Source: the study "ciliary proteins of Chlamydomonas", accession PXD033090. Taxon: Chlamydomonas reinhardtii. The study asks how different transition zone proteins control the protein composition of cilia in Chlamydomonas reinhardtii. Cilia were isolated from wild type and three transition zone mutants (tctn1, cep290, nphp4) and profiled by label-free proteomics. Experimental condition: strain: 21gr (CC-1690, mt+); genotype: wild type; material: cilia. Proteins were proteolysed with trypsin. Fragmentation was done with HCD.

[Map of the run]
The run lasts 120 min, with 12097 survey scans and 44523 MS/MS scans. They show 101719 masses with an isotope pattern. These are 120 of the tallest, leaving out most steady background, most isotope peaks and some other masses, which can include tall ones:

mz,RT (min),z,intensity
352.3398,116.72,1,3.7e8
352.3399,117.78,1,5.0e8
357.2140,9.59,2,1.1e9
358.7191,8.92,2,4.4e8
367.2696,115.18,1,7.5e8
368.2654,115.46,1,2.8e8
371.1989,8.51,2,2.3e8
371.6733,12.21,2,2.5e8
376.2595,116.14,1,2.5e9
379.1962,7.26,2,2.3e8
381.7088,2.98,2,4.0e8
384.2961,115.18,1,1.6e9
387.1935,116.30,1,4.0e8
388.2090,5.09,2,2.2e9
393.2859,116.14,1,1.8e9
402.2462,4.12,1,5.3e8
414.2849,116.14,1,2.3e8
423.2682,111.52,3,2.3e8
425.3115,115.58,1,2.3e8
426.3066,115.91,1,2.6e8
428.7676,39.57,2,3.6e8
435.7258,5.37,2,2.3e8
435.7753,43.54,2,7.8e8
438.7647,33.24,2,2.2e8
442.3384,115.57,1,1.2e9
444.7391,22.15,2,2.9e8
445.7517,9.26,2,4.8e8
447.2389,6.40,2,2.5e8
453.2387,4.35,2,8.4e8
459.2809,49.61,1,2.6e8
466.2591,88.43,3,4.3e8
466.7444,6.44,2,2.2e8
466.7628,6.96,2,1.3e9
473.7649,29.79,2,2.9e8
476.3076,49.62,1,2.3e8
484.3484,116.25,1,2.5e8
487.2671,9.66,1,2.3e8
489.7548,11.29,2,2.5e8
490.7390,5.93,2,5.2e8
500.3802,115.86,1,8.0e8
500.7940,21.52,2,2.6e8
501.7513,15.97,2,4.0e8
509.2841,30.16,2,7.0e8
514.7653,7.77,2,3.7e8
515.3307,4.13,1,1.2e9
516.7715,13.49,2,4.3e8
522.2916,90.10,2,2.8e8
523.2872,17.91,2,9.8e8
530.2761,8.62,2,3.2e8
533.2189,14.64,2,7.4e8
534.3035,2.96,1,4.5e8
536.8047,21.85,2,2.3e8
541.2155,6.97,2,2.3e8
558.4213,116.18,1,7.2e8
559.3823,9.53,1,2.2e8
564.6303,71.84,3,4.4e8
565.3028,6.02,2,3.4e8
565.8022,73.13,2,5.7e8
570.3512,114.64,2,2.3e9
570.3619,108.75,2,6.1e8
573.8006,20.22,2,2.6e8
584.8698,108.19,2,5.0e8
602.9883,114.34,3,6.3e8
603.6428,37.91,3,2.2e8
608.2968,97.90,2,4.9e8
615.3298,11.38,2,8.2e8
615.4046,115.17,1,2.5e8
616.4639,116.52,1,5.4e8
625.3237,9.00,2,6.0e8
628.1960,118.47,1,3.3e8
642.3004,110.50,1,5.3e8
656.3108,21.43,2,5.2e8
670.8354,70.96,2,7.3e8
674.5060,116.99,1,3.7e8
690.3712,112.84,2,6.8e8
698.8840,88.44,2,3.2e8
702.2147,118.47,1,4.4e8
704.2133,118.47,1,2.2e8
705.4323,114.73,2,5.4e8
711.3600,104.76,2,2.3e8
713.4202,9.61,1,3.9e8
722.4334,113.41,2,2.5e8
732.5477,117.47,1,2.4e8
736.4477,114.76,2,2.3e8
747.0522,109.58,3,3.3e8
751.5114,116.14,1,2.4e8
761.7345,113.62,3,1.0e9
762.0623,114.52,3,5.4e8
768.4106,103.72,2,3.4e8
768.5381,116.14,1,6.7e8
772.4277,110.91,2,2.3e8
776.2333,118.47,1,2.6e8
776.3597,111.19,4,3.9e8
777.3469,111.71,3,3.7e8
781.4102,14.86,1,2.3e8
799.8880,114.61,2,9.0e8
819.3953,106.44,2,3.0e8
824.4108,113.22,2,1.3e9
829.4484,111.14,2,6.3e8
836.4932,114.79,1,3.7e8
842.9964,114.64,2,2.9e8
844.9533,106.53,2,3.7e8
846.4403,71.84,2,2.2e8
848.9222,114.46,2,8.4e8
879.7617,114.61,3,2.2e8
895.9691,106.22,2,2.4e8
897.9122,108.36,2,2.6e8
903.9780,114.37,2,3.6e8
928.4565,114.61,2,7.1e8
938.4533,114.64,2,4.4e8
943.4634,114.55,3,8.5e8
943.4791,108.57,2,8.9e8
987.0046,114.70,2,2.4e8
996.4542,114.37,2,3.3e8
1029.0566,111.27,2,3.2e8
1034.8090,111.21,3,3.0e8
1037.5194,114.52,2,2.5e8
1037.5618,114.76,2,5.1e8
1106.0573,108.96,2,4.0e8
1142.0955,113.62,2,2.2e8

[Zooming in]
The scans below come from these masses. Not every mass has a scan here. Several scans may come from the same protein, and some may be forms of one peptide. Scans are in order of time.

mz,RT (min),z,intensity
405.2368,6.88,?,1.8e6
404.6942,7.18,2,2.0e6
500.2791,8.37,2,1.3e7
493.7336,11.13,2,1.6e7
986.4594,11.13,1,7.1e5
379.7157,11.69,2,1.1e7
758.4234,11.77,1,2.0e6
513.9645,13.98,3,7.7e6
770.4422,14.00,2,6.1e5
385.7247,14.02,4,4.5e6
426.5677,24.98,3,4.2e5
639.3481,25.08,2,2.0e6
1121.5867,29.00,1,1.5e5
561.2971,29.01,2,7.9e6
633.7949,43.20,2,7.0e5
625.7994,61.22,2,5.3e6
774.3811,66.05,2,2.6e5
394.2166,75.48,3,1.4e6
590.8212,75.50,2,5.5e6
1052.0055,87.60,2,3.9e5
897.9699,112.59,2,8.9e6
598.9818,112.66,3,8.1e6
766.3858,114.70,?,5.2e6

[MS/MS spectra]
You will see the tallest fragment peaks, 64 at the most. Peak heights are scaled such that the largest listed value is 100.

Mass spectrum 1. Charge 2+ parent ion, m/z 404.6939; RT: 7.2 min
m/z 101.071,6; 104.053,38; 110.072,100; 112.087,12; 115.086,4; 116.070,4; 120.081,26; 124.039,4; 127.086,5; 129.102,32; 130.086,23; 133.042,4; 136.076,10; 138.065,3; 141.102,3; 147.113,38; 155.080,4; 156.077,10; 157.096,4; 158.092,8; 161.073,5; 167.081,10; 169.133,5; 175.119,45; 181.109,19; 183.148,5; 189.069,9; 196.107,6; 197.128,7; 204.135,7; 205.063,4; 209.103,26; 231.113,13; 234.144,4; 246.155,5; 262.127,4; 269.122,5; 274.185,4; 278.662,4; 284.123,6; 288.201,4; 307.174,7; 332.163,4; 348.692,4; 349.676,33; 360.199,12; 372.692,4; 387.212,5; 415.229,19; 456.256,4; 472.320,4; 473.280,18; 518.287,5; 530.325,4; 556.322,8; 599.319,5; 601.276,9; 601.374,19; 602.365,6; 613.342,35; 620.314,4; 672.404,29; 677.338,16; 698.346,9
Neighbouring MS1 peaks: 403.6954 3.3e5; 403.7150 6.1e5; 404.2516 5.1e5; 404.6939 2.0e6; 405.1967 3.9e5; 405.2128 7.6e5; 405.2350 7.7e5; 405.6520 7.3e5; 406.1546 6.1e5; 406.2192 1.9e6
Peptide call: MGM(+15.99)LNAR
Reliability: 0.99
Source protein: cGMP-dependent protein kinase (CL-PK2, Q9FXQ0)
Marked peaks:
104.053	immonium M
112.087	immonium R-NH3
158.092	y1-NH3
161.073	a2
175.119	y1
189.069	b2
246.155	y2
360.199	y3
372.692	prec-CH4SO^2
456.256	y4-NH3
473.280	y4
556.322	y5-CH4SO
613.342	y6-CH4SO
620.314	y5
677.338	y6

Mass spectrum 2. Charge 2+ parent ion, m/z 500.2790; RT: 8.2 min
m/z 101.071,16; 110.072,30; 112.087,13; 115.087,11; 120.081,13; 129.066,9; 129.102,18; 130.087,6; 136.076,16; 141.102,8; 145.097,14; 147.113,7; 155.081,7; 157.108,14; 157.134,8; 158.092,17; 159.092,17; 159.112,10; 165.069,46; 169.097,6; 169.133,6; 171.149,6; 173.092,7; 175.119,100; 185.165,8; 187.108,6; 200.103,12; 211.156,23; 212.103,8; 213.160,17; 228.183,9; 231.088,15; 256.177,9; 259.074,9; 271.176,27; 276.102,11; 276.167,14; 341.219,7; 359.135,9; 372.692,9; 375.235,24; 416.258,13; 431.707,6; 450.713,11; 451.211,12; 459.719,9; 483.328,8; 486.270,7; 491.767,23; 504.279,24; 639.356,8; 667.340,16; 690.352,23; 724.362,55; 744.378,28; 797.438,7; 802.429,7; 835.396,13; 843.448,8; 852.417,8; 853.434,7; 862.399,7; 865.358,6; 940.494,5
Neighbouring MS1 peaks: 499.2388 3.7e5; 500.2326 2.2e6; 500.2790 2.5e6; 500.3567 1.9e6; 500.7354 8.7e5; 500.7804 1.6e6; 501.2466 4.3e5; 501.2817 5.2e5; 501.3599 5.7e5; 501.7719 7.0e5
Peptide call: RVPQGTWR
Reliability: 0.95
Source protein: cGMP-dependent protein kinase (CL-PK2, Q9FXQ0)
Marked peaks:
101.071	immonium Q
112.087	immonium R-NH3
157.108	y1-H2O
158.092	y1-NH3
159.092	immonium W
175.119	y1
228.183	a2
256.177	b2
372.692	y6^2
491.767	prec-NH3^2
639.356	b6
744.378	y6
843.448	y7

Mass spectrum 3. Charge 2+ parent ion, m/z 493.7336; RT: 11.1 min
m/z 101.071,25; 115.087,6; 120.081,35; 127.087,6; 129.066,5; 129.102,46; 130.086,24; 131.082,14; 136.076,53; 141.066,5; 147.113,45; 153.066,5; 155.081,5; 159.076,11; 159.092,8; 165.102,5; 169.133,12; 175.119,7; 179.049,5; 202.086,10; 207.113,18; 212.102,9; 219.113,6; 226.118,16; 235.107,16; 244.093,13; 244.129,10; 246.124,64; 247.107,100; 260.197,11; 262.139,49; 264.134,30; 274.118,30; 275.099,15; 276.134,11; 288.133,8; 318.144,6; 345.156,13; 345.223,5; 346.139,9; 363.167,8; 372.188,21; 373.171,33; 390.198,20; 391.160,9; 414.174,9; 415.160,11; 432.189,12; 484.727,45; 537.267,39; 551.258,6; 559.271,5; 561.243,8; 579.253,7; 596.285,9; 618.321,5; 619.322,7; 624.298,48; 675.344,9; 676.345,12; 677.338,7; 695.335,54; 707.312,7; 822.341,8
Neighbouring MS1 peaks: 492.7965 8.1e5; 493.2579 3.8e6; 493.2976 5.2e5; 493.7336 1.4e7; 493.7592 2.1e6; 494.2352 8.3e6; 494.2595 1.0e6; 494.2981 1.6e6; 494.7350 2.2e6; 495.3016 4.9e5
Peptide call: QYASFQDK
Reliability: 0.99
Source protein: cGMP-dependent protein kinase (CL-PK2, Q9FXQ0)
Marked peaks:
101.071	a1
120.081	immonium F
129.102	y1-H2O
130.086	y1-NH3
131.082	int. AS-CO
136.076	immonium Y
141.066	int. AS-H2O
147.113	y1
159.076	int. AS
207.113	int. YA-CO
235.107	int. YA
244.093	int. QD
244.129	y2-H2O
262.139	y2
264.134	a2
274.118	b2-H2O
275.099	b2-NH3
276.134	int. FQ
345.156	b3-H2O
346.139	b3-NH3
363.167	b3
372.188	y3-H2O
373.171	y3-NH3
390.198	y3
391.160	int. FQD
432.189	b4-H2O
484.727	prec-H2O^2
537.267	y4
579.253	b5-H2O
624.298	y5
695.335	y6
707.312	b6-H2O
822.341	b7-H2O

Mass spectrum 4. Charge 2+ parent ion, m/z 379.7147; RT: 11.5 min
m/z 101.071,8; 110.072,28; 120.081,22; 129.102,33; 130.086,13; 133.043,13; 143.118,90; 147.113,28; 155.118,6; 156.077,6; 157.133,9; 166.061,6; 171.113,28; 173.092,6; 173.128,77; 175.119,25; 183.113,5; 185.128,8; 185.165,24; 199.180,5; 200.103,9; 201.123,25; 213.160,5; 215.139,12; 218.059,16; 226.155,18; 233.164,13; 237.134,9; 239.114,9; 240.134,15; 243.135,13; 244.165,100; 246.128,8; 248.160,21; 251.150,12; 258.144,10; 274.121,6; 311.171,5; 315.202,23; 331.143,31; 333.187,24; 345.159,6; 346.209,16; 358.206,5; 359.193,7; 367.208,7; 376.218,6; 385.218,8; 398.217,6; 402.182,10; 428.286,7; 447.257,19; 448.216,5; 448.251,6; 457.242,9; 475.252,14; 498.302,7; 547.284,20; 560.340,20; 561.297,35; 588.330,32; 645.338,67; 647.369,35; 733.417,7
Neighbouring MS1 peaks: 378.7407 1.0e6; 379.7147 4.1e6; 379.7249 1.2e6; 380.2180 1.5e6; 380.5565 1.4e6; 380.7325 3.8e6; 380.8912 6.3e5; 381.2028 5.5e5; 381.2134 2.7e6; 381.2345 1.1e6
Peptide call: IGC(+57.02)LAPK
Reliability: 0.99
Source protein: cGMP-dependent protein kinase (CL-PK2, Q9FXQ0)
Marked peaks:
129.102	y1-H2O
130.086	y1-NH3
133.043	immonium C(cam)
143.118	a2
147.113	y1
171.113	b2
226.155	y2-H2O
244.165	y2
315.202	y3
331.143	b3
345.159	int. C(+57.02)LA
402.182	int. GC(+57.02)LA
428.286	y4
645.338	y6

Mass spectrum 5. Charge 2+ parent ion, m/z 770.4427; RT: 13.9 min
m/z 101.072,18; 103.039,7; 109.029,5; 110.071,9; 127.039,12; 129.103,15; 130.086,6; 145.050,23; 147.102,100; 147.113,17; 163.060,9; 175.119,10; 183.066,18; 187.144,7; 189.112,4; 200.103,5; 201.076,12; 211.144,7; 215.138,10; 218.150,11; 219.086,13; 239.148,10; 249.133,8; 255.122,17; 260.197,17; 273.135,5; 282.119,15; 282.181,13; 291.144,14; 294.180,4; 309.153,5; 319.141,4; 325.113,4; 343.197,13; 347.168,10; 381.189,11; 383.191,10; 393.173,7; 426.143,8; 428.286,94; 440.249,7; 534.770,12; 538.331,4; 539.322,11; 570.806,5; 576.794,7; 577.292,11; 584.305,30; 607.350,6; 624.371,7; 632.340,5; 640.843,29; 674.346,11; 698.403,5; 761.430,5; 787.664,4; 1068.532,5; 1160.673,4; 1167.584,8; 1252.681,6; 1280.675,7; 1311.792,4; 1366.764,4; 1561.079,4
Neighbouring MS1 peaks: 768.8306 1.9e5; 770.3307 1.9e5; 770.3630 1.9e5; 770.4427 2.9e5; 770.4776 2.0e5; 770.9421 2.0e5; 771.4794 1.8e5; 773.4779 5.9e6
Peptide call: GSHVHRPPAEVLIK
Reliability: 0.99
Source protein: cGMP-dependent protein kinase (CL-PK2, Q9FXQ0)
Marked peaks:
110.071	immonium H
129.103	y1-H2O
130.086	y1-NH3
147.113	y1
260.197	y2
282.119	b3
381.189	b4
534.770	b10^2
584.305	b11^2
632.340	b12-NH3^2
640.843	b12^2
674.346	b6
761.430	prec-H2O^2
1068.532	b10
1252.681	a12
1280.675	b12

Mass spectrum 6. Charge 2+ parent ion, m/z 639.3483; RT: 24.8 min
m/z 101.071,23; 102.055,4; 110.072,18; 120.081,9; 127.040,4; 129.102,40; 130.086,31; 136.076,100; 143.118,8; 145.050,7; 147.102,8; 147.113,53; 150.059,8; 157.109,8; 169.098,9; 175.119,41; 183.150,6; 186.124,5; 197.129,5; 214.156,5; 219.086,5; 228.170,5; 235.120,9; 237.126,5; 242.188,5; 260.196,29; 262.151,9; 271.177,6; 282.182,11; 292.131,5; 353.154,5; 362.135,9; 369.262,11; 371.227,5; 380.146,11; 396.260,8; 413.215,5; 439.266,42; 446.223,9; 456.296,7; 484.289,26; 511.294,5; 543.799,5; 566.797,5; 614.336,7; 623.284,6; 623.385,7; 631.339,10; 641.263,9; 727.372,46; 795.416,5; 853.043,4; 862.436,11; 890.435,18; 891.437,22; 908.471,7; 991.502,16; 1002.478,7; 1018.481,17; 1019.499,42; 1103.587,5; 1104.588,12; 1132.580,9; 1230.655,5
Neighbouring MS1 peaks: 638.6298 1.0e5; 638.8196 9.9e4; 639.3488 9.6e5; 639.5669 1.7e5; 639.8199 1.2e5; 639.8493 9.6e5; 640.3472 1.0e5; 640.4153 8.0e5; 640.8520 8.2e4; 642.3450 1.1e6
Peptide call: RIVDENYQIK
Reliability: 0.99
Source protein: cGMP-dependent protein kinase (CL-PK2, Q9FXQ0)
Marked peaks:
101.071	immonium Q
102.055	immonium E
129.102	y1-H2O
130.086	y1-NH3
136.076	immonium Y
147.113	y1
242.188	y2-H2O
260.196	y2
292.131	int. YQ
369.262	b3
371.227	y3-NH3
456.296	a4
484.289	b4
727.372	b6
862.436	a7
890.435	b7

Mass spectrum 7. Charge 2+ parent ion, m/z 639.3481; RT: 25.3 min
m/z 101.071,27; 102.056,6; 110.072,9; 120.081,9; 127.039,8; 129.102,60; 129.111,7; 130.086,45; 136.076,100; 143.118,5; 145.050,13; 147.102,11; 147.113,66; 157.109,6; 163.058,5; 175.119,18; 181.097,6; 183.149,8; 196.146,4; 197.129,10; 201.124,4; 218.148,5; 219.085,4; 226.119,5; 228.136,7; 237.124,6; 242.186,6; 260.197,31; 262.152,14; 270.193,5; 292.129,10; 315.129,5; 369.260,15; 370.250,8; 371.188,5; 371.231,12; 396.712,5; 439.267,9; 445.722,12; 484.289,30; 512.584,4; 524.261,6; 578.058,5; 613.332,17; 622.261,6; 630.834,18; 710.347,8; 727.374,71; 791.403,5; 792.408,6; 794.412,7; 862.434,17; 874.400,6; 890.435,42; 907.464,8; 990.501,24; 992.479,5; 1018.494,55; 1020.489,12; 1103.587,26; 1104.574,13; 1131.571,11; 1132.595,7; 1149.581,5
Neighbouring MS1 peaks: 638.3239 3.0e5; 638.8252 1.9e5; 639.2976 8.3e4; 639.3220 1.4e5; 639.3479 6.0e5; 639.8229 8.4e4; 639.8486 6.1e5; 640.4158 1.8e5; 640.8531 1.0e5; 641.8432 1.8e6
The same precursor as scan 6. The peaks in common include scan 6's b3, b4, b6, b7, y1 and y2.
Peptide call: RIVDENYQIK
Reliability: 0.99
Source protein: cGMP-dependent protein kinase (CL-PK2, Q9FXQ0)
Marked peaks:
101.071	immonium Q
102.056	immonium E
129.102	y1-H2O
129.111	a1
130.086	y1-NH3
136.076	immonium Y
147.113	y1
242.186	y2-H2O
260.197	y2
270.193	b2
292.129	int. YQ
369.260	b3
371.231	y3-NH3
445.722	b7^2
484.289	b4
613.332	b5
630.834	prec-NH3^2
710.347	b6-NH3
727.374	b6
794.412	y6
890.435	b7
990.501	y8-H2O
1018.494	b8
1103.587	y9-H2O
1131.571	b9

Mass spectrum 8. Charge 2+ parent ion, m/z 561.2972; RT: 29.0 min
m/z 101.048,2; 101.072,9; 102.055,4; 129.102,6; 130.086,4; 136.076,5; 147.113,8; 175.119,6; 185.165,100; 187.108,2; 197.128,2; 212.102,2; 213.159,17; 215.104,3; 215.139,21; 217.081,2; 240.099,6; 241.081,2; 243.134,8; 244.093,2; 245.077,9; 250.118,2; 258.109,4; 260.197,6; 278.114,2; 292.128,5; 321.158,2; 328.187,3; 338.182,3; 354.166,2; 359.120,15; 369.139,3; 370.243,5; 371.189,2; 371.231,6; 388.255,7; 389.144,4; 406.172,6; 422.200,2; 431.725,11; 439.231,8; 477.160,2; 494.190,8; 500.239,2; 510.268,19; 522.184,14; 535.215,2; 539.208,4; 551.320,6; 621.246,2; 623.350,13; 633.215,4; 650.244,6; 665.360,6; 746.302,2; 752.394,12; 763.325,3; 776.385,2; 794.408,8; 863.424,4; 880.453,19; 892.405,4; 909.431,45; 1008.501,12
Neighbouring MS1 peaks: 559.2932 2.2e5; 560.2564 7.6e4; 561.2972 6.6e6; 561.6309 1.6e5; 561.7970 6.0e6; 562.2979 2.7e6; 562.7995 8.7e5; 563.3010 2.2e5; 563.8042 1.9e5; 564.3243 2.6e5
Relative to scan 7, the neutral mass is about 156.10 Da lighter. Shared peaks include that scan's y1, y2 and y6. Shifted by that mass: scan 7's b3 to 213.159 (b2 here), b4 to 328.187 (b3 here).
Peptide call: IVDENYQIK
Reliability: 0.99
Source protein: cGMP-dependent protein kinase (CL-PK2, Q9FXQ0)
Marked peaks:
101.072	immonium Q
102.055	immonium E
129.102	y1-H2O
130.086	y1-NH3
136.076	immonium Y
147.113	y1
185.165	a2
187.108	int. VD-CO
213.159	b2
215.104	int. VD
217.081	int. DE-CO
244.093	int. EN
245.077	int. DE
250.118	int. NY-CO
260.197	y2
278.114	int. NY
292.128	int. YQ
328.187	b3
359.120	int. DEN
370.243	y3-H2O
371.231	y3-NH3
388.255	y3
406.172	int. NYQ
522.184	int. DENY
535.215	int. ENYQ
551.320	y4
665.360	y5
776.385	y6-H2O
794.408	y6
892.405	y7-NH3
909.431	y7
1008.501	y8
Another precursor seems to contribute: LEQEIATYR [z=2] - y1 175.119, b2 243.134, y2 338.182, y3 439.231, b4 500.239, y4 510.268, y5 623.350, y6 752.394, y7 880.453

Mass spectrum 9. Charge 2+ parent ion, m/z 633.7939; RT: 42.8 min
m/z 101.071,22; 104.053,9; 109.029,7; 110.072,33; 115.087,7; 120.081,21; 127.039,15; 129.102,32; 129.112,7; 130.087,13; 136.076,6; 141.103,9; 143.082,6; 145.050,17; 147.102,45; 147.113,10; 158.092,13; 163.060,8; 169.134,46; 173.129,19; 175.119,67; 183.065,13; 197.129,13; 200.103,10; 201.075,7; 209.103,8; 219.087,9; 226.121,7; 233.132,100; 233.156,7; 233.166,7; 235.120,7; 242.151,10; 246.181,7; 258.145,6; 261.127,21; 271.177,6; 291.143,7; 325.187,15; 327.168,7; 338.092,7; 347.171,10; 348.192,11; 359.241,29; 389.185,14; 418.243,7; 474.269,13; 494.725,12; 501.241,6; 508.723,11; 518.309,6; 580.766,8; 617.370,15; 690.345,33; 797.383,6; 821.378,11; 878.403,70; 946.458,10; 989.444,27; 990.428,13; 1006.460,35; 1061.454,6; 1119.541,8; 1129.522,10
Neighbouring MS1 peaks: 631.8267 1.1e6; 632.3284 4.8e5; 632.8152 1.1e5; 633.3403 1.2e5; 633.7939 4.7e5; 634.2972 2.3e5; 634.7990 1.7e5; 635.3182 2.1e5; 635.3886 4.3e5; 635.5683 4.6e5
Peptide call: M(+15.99)LQGMSEDLAR
Reliability: 0.99
Source protein: cGMP-dependent protein kinase (CL-PK2, Q9FXQ0)
Marked peaks:
101.071	immonium Q
104.053	immonium M
158.092	y1-NH3
175.119	y1
197.129	b2-CH4SO
233.132	a2
242.151	int. LQ
261.127	b2
325.187	b3-CH4SO
359.241	y3
389.185	b3
474.269	y4
494.725	y9-H2O^2
690.345	y6
821.378	y7
878.403	y8
989.444	y9-NH3
1006.460	y9
1119.541	y10

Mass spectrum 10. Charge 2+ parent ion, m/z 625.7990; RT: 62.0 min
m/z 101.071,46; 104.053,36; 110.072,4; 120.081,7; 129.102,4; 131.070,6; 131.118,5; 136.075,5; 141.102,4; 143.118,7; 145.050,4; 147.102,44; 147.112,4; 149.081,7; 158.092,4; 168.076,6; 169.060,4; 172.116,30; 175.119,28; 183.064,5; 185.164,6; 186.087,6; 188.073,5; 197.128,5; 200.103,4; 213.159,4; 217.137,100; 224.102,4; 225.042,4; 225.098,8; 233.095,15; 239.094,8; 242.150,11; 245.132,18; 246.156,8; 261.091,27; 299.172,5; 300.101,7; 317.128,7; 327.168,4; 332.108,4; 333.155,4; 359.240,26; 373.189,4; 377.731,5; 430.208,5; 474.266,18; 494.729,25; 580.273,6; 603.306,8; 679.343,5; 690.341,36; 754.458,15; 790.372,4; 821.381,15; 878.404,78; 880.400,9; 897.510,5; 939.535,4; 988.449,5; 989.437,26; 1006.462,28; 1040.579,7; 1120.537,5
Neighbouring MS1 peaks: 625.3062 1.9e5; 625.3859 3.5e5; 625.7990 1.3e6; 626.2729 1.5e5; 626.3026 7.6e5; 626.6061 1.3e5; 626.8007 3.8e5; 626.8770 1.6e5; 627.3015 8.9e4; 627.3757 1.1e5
Compared with scan 9, this peptide measures about 15.99 Da lighter. The peaks in common include that scan's y1, y3, y4, y6, y7, y8 and y9. Moved by the same mass: that scan's b2 to 245.132, b3 to 373.189.
Peptide call: MLQGMSEDLAR
Reliability: 0.99
Source protein: cGMP-dependent protein kinase (CL-PK2, Q9FXQ0)
Marked peaks:
101.071	immonium Q
104.053	immonium M
158.092	y1-NH3
175.119	y1
186.087	int. QG
217.137	a2
242.150	int. LQ
245.132	b2
246.156	y2
299.172	int. LQG
317.128	int. QGM
332.108	int. SED
359.240	y3
373.189	b3
430.208	b4
474.266	y4
494.729	y9-H2O^2
603.306	y5
690.341	y6
821.381	y7
878.404	y8
988.449	y9-H2O
989.437	y9-NH3
1006.462	y9

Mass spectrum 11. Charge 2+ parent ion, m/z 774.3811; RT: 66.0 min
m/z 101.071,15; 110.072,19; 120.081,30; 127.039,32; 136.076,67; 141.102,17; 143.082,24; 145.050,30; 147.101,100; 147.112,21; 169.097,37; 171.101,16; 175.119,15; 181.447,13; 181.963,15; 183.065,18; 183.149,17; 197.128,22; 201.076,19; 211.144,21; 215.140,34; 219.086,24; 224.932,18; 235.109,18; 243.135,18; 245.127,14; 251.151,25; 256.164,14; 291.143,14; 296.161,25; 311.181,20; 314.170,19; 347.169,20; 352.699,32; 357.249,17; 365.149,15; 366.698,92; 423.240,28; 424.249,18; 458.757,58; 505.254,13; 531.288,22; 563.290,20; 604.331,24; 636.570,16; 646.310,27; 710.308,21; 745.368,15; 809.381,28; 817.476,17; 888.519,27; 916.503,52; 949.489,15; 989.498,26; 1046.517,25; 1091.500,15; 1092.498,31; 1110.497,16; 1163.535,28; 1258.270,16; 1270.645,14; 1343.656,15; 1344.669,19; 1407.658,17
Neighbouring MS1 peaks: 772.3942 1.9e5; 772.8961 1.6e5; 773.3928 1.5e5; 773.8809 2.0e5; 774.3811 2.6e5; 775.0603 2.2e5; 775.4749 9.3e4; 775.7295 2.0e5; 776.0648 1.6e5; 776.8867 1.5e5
Peptide call: unassigned

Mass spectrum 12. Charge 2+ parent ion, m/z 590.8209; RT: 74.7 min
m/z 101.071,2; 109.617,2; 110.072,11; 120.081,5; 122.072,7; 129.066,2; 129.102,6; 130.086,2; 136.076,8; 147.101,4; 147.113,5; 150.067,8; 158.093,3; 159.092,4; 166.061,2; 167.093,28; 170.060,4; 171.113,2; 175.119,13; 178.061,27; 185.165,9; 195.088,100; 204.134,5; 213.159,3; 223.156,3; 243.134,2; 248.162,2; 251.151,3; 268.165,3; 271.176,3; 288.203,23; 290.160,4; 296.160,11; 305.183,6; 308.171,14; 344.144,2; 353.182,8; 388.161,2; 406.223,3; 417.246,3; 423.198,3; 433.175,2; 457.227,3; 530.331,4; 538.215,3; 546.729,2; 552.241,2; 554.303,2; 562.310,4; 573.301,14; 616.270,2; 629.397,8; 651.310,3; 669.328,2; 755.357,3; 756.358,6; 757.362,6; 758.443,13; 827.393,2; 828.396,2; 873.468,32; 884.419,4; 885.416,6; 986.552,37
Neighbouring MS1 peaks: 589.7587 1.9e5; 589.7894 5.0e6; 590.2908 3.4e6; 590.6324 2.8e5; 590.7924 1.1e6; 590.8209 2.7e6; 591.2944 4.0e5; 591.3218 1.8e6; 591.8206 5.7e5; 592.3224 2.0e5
Peptide call: GHLDEVLELR
Reliability: 0.99
Source protein: cGMP-dependent protein kinase (CL-PK2, Q9FXQ0)
Marked peaks:
110.072	immonium H
158.093	y1-NH3
167.093	a2
175.119	y1
185.165	int. VL-CO
195.088	b2
213.159	int. VL
223.156	int. HL-CO
243.134	int. LE
251.151	int. HL
271.176	y2-NH3
288.203	y2
290.160	b3-H2O
308.171	b3
344.144	int. DEV
417.246	y3
423.198	b4
457.227	int. LDEV
530.331	y4
552.241	b5
562.310	y9^2
629.397	y5
651.310	b6
758.443	y6
873.468	y7
986.552	y8

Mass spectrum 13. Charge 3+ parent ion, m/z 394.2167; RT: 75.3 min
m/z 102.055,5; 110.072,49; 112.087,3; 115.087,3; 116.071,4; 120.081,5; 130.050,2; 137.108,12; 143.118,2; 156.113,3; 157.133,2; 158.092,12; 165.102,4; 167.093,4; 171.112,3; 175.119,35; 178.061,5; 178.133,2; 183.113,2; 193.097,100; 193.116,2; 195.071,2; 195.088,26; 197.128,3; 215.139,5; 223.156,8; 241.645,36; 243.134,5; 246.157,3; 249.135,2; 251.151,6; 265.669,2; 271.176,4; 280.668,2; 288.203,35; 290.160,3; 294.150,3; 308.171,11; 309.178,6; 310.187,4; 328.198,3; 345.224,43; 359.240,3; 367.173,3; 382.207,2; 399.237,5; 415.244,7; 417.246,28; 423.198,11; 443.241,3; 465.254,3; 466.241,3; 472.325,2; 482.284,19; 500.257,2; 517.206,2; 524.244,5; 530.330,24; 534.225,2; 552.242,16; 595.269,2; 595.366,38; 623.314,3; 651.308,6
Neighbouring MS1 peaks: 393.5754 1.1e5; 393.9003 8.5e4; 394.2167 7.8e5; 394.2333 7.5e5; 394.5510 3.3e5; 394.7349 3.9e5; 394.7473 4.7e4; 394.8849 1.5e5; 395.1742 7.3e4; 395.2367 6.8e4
Same neutral mass as scan 12, in a different charge state. The peaks in common include scan 12's b3, b4, b5, b6, y1, y2, y3 and y4.
Peptide call: GHLDEVLELR
Reliability: 0.99
Source protein: cGMP-dependent protein kinase (CL-PK2, Q9FXQ0)
Marked peaks:
102.055	immonium E
110.072	immonium H
112.087	immonium R-NH3
158.092	y1-NH3
167.093	a2
175.119	y1
195.088	b2
215.139	int. LE-CO
223.156	int. HL-CO
243.134	int. LE
251.151	int. HL
265.669	y4^2
271.176	y2-NH3
288.203	y2
290.160	b3-H2O
308.171	b3
399.237	y3-H2O
417.246	y3
423.198	b4
524.244	a5
530.330	y4
534.225	b5-H2O
552.242	b5
623.314	a6
651.308	b6

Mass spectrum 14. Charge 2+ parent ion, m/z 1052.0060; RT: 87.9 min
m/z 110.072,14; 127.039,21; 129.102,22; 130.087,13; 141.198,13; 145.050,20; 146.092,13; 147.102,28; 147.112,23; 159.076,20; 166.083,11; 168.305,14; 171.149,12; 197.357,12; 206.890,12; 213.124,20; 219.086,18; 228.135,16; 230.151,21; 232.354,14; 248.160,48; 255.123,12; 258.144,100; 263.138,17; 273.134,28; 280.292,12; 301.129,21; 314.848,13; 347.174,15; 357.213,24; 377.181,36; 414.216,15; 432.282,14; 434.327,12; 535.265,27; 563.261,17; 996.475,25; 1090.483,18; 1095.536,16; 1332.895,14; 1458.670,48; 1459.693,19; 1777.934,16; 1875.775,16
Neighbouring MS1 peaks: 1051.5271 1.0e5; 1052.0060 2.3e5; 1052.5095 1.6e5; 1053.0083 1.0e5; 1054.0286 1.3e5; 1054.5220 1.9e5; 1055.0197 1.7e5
Peptide call: SAVVQC(+57.02)PEHVFC(+57.02)EQAITK
Reliability: 0.90
Source protein: cGMP-dependent protein kinase (CL-PK2, Q9FXQ0)
Marked peaks:
110.072	immonium H
129.102	y1-H2O
130.087	y1-NH3
147.112	y1
159.076	b2
230.151	a3
248.160	y2
258.144	b3
357.213	b4
432.282	y4
996.475	y8
1090.483	b10-NH3
1095.536	y9

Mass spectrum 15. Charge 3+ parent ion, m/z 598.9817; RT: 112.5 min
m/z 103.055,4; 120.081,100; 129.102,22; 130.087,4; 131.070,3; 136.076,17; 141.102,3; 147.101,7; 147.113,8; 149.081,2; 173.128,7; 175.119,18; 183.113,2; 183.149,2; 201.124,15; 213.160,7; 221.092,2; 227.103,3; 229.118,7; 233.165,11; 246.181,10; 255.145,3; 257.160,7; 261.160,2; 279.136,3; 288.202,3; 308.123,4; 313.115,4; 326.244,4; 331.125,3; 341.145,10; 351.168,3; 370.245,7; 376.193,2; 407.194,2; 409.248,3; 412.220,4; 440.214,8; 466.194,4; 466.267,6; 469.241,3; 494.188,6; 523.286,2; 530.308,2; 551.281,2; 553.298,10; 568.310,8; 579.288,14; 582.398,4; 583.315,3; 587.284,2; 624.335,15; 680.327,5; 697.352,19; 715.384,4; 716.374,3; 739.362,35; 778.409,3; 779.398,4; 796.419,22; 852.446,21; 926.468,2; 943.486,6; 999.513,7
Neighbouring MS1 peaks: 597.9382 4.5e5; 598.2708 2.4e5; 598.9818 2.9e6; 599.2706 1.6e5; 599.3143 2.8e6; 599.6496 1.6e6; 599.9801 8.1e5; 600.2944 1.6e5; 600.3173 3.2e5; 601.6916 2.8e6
Peptide call: DLKPENVFIDASGYVK
Reliability: 0.99
Source protein: cGMP-dependent protein kinase (CL-PK2, Q9FXQ0)
Marked peaks:
120.081	immonium F
129.102	y1-H2O
130.087	y1-NH3
136.076	immonium Y
147.113	y1
201.124	a2
221.092	int. GY
227.103	int. PE
229.118	b2
233.165	int. FI-CO
246.181	y2
261.160	int. FI
308.123	int. SGY
331.125	int. DASG
341.145	int. PEN
407.194	int. SGYV
409.248	y3
440.214	int. PENV
466.267	y4
469.241	int. KPEN
553.298	y5
587.284	int. PENVF
624.335	y6
680.327	b6-NH3
697.352	b6
739.362	y7
778.409	b7-H2O
779.398	b7-NH3
796.419	b7
852.446	y8
926.468	b8-NH3
943.486	b8
999.513	y9

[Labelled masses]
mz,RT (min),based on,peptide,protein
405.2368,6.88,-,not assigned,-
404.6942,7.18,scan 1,MGM(+15.99)LNAR,CL-PK2
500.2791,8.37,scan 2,RVPQGTWR,CL-PK2
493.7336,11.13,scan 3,QYASFQDK,CL-PK2
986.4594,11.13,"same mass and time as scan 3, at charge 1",QYASFQDK,CL-PK2
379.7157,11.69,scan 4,IGC(+57.02)LAPK,CL-PK2
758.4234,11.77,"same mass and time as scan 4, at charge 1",IGC(+57.02)LAPK,CL-PK2
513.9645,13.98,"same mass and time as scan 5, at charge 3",GSHVHRPPAEVLIK,CL-PK2
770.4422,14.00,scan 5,GSHVHRPPAEVLIK,CL-PK2
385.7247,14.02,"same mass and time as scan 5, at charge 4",GSHVHRPPAEVLIK,CL-PK2
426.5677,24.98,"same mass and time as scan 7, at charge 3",RIVDENYQIK,CL-PK2
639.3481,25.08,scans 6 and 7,RIVDENYQIK,CL-PK2
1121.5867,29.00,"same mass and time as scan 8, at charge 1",IVDENYQIK,CL-PK2
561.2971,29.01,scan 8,IVDENYQIK,CL-PK2
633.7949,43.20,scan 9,M(+15.99)LQGMSEDLAR,CL-PK2
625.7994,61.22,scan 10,MLQGMSEDLAR,CL-PK2
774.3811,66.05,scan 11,not assigned,-
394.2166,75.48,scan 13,GHLDEVLELR,CL-PK2
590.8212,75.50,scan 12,GHLDEVLELR,CL-PK2
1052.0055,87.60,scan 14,SAVVQC(+57.02)PEHVFC(+57.02)EQAITK,CL-PK2
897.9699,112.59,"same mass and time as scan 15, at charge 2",DLKPENVFIDASGYVK,CL-PK2
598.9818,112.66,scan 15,DLKPENVFIDASGYVK,CL-PK2
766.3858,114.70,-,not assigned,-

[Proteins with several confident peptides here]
- Scans 1, 2, 3, 4, 5, 6, 7, 8, 9, 10, 12, 13, 14 and 15: 11 peptides of cGMP-dependent protein kinase (CL-PK2, Q9FXQ0). These scans cover residues 311-324, 342-351, 408-425, 435-442, 471-485, 488-498, 520-535, 608-617 and 642-648 of its 718 residues.